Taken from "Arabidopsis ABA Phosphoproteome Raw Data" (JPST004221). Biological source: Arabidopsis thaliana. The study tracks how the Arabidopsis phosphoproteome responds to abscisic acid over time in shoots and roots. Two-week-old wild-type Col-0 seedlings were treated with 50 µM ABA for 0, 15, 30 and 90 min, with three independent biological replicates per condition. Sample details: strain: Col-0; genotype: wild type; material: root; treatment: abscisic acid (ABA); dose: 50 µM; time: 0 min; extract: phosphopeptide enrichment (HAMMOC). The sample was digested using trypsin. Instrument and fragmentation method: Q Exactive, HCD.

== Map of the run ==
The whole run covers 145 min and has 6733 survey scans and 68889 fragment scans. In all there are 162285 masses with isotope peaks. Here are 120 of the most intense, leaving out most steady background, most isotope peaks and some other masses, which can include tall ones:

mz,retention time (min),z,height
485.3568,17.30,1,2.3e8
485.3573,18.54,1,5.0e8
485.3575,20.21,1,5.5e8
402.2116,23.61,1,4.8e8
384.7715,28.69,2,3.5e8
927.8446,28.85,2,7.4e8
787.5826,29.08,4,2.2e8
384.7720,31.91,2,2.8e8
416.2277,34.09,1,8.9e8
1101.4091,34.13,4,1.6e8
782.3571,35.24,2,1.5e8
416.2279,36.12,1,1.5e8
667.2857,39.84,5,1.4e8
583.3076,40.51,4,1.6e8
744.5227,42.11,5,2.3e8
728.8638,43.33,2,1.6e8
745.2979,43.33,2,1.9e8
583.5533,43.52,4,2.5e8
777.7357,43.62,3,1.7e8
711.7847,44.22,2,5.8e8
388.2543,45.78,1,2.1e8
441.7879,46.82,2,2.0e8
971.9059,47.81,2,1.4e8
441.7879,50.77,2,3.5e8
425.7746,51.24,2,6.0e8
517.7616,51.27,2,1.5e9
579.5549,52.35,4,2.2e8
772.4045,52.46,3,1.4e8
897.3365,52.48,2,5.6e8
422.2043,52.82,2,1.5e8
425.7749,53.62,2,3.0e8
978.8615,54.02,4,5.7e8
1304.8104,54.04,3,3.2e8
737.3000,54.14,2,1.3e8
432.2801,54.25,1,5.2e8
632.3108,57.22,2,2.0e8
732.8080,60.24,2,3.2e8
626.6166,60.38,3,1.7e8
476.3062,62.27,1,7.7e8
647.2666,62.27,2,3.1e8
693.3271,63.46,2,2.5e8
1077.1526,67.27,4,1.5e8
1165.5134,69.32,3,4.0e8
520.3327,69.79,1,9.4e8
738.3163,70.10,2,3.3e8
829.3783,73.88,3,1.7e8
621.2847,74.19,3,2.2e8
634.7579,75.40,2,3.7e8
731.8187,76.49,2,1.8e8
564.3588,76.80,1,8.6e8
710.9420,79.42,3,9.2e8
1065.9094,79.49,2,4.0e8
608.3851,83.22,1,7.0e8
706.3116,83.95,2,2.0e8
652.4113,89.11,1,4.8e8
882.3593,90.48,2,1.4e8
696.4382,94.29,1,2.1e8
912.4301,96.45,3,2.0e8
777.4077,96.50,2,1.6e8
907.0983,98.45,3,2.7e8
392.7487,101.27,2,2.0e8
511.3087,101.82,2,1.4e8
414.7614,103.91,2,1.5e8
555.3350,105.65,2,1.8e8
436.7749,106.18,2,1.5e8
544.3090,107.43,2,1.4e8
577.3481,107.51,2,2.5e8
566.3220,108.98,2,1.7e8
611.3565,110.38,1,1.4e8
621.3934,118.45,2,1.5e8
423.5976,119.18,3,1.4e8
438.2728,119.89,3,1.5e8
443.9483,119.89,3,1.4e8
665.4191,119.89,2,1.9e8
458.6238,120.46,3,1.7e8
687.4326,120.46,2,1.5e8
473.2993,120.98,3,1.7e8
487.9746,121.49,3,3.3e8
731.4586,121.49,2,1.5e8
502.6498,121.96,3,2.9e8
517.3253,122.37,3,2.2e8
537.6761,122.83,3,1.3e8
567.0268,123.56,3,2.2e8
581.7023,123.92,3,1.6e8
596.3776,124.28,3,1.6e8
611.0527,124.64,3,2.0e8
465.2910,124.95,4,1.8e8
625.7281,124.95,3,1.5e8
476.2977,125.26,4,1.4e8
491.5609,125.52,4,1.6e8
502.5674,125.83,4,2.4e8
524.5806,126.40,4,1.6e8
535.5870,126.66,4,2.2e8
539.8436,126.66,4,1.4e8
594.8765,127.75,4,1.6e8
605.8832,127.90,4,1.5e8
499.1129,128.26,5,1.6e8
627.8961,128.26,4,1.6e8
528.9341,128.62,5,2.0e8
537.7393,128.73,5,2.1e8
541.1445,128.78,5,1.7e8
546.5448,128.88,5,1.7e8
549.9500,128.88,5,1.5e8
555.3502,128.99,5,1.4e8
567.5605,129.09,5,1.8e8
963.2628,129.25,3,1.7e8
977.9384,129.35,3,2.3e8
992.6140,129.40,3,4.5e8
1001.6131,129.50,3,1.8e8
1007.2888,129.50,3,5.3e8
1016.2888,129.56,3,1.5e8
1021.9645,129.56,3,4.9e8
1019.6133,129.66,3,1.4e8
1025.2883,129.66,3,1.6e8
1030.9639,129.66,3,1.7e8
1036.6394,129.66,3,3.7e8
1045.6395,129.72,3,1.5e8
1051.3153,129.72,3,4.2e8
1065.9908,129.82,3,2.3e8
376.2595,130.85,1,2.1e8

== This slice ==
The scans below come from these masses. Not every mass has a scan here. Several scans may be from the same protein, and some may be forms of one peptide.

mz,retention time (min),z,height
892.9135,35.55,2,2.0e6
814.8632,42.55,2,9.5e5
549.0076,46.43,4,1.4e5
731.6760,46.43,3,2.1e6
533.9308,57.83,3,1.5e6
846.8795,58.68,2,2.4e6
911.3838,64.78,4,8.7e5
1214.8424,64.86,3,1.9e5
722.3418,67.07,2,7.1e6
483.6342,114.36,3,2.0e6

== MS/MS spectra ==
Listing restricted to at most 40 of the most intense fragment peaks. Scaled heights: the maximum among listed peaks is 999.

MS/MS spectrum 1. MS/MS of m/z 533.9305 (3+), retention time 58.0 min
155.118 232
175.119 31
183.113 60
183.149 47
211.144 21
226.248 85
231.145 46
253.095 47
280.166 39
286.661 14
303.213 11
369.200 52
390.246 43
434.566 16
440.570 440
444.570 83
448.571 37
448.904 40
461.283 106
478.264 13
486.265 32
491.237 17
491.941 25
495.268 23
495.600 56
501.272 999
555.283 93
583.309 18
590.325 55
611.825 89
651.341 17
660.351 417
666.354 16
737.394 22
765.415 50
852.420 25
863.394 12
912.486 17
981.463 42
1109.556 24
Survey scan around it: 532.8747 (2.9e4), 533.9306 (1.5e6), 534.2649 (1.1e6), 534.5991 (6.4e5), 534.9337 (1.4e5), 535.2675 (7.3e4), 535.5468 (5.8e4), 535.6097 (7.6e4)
Ions assigned:
y1	175.12
y2	303.21
y3	390.25
y4	461.28
y4^2	231.15
y5	590.33
y6	737.39
y6^2	369.20
y7	852.42
y8	981.46
y8^2	491.24
y9	1109.56
y9^2	555.28
y10^2	611.83
y11^2	660.35
y11^3	440.57
y12^3	478.26
b7	863.39
y5-H2O^2	286.66
y11-H2O^2	651.34
b2-H3PO4	183.11
b3-H3PO4	280.17
b7-H3PO4	765.42
b8-H3PO4	912.49
a2	253.10
precursor-H3PO4^3	501.27
internal LP-CO	183.15
internal LP	211.14
internal PLKED	583.31
Match: S(+79.97)LPLKEDFEASKR (99%)

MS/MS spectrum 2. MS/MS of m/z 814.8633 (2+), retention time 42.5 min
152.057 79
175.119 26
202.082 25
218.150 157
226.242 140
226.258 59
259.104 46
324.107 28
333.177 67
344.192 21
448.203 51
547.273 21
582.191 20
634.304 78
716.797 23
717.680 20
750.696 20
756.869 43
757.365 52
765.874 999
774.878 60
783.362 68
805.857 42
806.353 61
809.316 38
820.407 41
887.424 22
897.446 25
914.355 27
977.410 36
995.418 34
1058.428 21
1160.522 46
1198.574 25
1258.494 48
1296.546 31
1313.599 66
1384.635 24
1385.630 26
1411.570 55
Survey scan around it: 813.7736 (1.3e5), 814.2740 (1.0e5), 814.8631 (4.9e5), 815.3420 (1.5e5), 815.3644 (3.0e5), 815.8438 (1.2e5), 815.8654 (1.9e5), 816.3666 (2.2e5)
Ions assigned:
y2	218.15
y3	333.18
y4	448.20
y5	547.27
y6	634.30
y8	820.41
b2	324.11
b4	582.19
b6	809.32
b8	995.42
b11	1296.55
b12	1411.57
b8-H3PO4	897.45
b8-H2O	977.41
b11-H3PO4	1198.57
b12-H3PO4	1313.60
b13-H3PO4	1384.64
precursor-H3PO4^2	765.87
precursor-H2O^2	805.86
precursor-NH3^2	806.35
b13-H3PO4 M+1	1385.63
Match: RS(+79.97)EENLSVSVDDAK (99%)

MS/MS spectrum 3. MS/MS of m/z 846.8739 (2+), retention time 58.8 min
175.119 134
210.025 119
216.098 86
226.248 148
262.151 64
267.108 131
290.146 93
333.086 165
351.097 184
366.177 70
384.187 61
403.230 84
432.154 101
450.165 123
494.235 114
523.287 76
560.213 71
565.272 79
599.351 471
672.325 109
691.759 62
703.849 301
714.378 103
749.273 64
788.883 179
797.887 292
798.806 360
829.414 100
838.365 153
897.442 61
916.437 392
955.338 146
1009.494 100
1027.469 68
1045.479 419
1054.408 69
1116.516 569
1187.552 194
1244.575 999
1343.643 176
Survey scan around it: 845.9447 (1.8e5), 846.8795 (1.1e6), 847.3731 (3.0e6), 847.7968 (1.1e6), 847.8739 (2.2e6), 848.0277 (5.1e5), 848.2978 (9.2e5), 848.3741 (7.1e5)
Ions assigned:
y1	175.12
y2	262.15
y8	1009.49
y12-H3PO4^2	703.85
precursor-H3PO4^2	797.89
precursor-NH3^2	838.37
Match: TST(+79.97)ADKDLNYLESR (70%); T(+79.97)STADKDLNYLESR (15%); TS(+79.97)TADKDLNYLESR (5%)
These differ only in where the modification sits.

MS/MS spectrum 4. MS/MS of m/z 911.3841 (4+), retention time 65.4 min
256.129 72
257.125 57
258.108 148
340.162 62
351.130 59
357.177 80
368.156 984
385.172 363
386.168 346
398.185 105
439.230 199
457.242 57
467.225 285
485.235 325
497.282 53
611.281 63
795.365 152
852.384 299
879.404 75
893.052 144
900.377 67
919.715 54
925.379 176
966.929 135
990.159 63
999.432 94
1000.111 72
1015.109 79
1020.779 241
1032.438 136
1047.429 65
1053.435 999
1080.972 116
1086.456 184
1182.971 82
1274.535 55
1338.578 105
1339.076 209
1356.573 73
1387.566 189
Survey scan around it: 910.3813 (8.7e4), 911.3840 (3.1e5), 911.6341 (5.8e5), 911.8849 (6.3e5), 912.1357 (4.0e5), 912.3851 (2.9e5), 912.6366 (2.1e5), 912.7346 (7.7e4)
Ions assigned:
y5	611.28
y7	795.37
y7^2	398.19
y8	852.38
y10	1086.46
y12	1274.54
y18^2	966.93
y19^2	1032.44
y20^2	1080.97
y25^2	1387.57
y25^3	925.38
y29^3	1053.44
b2	258.11
b3	386.17
b4	485.24
y25-H3PO4^2	1338.58
b3-H2O	368.16
b4-H2O	467.23
a4	457.24
internal PSA	256.13
internal QQ	257.13
internal PSAE	385.17
y25-H3PO4^2 M+1	1339.08
Match: EQQVPSAEPGEYS(+79.97)PMPHHSSLSTSM(+15.99)GPSSYEGR (80%); EQQVPSAEPGEY(+79.97)SPMPHHSSLSTSM(+15.99)GPSSYEGR (5%)
These differ only in where the modification sits.

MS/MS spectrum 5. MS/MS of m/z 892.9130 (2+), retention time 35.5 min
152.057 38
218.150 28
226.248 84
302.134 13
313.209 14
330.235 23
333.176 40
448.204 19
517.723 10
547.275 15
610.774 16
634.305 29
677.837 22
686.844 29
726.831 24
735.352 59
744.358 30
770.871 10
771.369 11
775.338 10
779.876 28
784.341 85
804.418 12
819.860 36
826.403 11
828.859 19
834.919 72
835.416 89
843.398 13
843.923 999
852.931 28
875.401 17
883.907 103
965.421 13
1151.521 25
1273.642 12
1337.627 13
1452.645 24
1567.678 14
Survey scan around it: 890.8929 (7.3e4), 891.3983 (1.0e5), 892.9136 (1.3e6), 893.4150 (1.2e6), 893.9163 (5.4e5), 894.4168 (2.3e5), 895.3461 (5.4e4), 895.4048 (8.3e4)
Compared with scan 2, this peptide measures about 156.10 Da heavier. Recurring here: that scan's y2, y3, y4, y5 and y6. Moved by the same mass: scan 2's b6 to 965.42 (b7 here), b8 to 1151.52 (b9 here), b11 to 1452.65 (b12 here), b12 to 1567.68 (b13 here).
Ions assigned:
y2	218.15
y3	333.18
y4	448.20
y5	547.28
y6	634.31
b2	313.21
b7	965.42
b9	1151.52
b11	1337.63
b12	1452.65
b12^2	726.83
b13	1567.68
b13^2	784.34
b14^2	819.86
b8-H2O^2	517.72
b10-H2O^2	610.77
b12-H3PO4^2	677.84
b13-H3PO4^2	735.35
b13-H2O^2	775.34
b14-H3PO4^2	770.87
precursor-H3PO4^2	843.92
precursor-H2O^2	883.91
internal SVD	302.13
b14-H3PO4^2 M+1	771.37
Match: RRS(+79.97)EENLSVSVDDAK (90%); RRSEENLS(+79.97)VSVDDAK (5%)
These differ only in where the modification sits.

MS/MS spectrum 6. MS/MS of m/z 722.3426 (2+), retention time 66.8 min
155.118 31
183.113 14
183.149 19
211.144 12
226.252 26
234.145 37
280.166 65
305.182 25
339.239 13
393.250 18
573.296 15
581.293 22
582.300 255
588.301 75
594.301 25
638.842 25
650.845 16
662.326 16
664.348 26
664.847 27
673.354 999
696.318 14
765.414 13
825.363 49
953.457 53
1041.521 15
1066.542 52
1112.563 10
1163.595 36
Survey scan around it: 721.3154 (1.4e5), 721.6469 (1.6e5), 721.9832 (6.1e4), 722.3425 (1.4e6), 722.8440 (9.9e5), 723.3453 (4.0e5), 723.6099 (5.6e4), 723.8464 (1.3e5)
Compared with scan 1, this peptide measures about 156.10 Da lighter. Shifted by that mass: scan 1's y3 to 234.15 (y2 here), y4 to 305.18 (y3 here), y6 to 581.29 (y5 here), y7 to 696.32 (y6 here), y8 to 825.36 (y7 here).
Ions assigned:
y2	234.15
y3	305.18
y5	581.29
y6	696.32
y7	825.36
y8	953.46
y9	1066.54
y10	1163.60
y10^2	582.30
y11^2	638.84
y10-H2O^2	573.30
b2-H3PO4	183.11
b3-H3PO4	280.17
b4-H3PO4	393.25
b7-H3PO4	765.41
b9-H3PO4	1041.52
b10-H3PO4	1112.56
precursor-H3PO4^2	673.35
internal LP-CO	183.15
internal LP	211.14
internal PLK	339.24
Match: S(+79.97)LPLKEDFEASK (99%)

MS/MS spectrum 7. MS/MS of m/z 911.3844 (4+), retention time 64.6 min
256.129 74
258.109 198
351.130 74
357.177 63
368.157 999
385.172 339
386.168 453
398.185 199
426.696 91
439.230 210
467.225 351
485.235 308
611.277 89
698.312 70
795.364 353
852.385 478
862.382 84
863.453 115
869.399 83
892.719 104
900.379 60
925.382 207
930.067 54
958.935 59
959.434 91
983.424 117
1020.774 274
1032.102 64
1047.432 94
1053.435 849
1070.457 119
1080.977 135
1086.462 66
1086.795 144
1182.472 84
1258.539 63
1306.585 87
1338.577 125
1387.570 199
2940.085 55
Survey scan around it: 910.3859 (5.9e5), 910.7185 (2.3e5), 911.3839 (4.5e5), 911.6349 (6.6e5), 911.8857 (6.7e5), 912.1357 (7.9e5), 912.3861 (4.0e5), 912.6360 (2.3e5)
Ions assigned:
y5	611.28
y6	698.31
y7	795.36
y7^2	398.19
y8	852.39
y8^2	426.70
y9	983.42
y10	1070.46
y12	1258.54
y18^2	958.94
y20^2	1080.98
y25^2	1387.57
y25^3	925.38
y29^3	1053.44
y30^3	1086.46
b2	258.11
b3	386.17
b4	485.24
b8	869.40
y25-H3PO4^2	1338.58
b3-H2O	368.16
b4-H2O	467.23
internal PSA	256.13
internal PSAE	385.17
y18^2 M+1	959.43
y30^3 M+1	1086.80
Match: EQQVPSAEPGEYS(+79.97)PM(+15.99)PHHSSLSTSMGPSSYEGR (85%); another sequence or form (15%)

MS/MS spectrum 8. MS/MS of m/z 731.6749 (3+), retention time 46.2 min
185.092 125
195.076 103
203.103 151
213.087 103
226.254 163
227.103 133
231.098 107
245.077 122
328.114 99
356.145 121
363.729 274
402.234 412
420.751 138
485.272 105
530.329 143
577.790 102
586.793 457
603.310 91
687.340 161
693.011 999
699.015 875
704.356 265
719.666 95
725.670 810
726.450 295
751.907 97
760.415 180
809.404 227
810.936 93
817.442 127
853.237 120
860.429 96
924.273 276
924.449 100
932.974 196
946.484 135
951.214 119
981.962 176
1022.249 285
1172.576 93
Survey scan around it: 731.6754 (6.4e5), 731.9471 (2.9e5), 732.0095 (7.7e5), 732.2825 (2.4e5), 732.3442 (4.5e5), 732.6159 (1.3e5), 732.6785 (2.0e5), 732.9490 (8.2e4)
Ions assigned:
y4	402.23
y5	530.33
y7	726.45
y7^2	363.73
y8^2	420.75
y9^2	485.27
y14^2	809.40
y16^2	924.45
y17^2	981.96
b2	231.10
y14-H3PO4^2	760.42
y15-H3PO4^2	810.94
y17-H3PO4^2	932.97
b2-H2O	213.09
b3-H2O	328.11
a2	203.10
precursor-H3PO4^3	699.02
precursor-H2O^3	725.67
internal DE	245.08
Match: ETDETPRIS(+79.97)DENPVKPASK (98%)

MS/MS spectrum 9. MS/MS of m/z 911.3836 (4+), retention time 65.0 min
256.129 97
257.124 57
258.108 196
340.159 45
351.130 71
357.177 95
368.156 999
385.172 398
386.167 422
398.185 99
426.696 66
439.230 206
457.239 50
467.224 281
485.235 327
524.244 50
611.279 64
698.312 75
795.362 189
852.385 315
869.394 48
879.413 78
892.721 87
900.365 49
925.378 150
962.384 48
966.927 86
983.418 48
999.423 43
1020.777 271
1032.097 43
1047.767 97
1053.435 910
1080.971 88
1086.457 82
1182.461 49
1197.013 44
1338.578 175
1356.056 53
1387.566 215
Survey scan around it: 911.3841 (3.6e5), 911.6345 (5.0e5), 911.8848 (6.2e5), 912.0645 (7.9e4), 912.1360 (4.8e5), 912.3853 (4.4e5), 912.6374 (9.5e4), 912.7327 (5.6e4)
The same precursor as scan 7 and at about the same time. A modification may sit on another residue here, which would move the fragments between the two sites. Recurring here: that scan's y7, y7^2, y8, y8^2, y20^2, y25^2, y25^3 and y29^3.
Ions assigned:
y4	524.24
y5	611.28
y6	698.31
y7	795.36
y7^2	398.19
y8	852.39
y8^2	426.70
y9	999.42
y10	1086.46
y18^2	966.93
y20^2	1080.97
y25^2	1387.57
y25^3	925.38
y29^3	1053.44
b2	258.11
b3	386.17
b4	485.24
b8	869.39
y22-H3PO4^2	1197.01
y25-H3PO4^2	1338.58
b3-H2O	368.16
b4-H2O	467.22
a4	457.24
internal PSA	256.13
internal QQ	257.12
internal PSAE	385.17
Match: EQQVPSAEPGEYS(+79.97)PMPHHSSLSTSM(+15.99)GPSSYEGR (85%); another sequence or form (15%)

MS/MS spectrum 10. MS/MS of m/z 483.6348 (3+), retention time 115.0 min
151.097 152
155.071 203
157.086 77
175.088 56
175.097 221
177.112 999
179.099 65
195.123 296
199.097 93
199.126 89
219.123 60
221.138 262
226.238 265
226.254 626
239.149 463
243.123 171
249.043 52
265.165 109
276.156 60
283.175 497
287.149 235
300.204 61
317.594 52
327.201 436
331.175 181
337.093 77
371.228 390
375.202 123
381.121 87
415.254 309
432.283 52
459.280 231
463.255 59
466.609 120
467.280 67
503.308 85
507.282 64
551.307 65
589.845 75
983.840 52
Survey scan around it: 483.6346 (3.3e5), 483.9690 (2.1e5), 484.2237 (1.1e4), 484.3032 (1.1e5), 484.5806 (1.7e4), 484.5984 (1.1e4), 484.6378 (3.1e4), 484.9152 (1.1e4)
Ions assigned: none made
Match: no peptide assigned

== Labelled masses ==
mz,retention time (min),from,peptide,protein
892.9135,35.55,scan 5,RRS(+79.97)EENLSVSVDDAK (site uncertain),THO2
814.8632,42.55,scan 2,RS(+79.97)EENLSVSVDDAK,THO2
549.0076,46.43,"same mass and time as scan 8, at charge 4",ETDETPRIS(+79.97)DENPVKPASK,THO2
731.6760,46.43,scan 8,ETDETPRIS(+79.97)DENPVKPASK,THO2
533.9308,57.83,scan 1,S(+79.97)LPLKEDFEASKR,THO2
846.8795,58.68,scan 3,TST(+79.97)ADKDLNYLESR (site uncertain),THO2
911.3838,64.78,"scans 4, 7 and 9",EQQVPSAEPGEYS(+79.97)PM(+15.99)PHHSSLSTSMGPSSYEGR,THO2
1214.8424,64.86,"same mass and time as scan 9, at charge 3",EQQVPSAEPGEYS(+79.97)PMPHHSSLSTSM(+15.99)GPSSYEGR,THO2
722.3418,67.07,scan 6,S(+79.97)LPLKEDFEASK,THO2
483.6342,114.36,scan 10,no label,-

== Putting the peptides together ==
- Scans 1, 2, 3, 4, 5, 6, 7, 8 and 9: 7 peptides of THO complex subunit 2 (THO2, F4IAT2). These scans cover residues 1318-1336, 1374-1387, 1644-1658, 1696-1708 and 1714-1746 of its 1823 residues.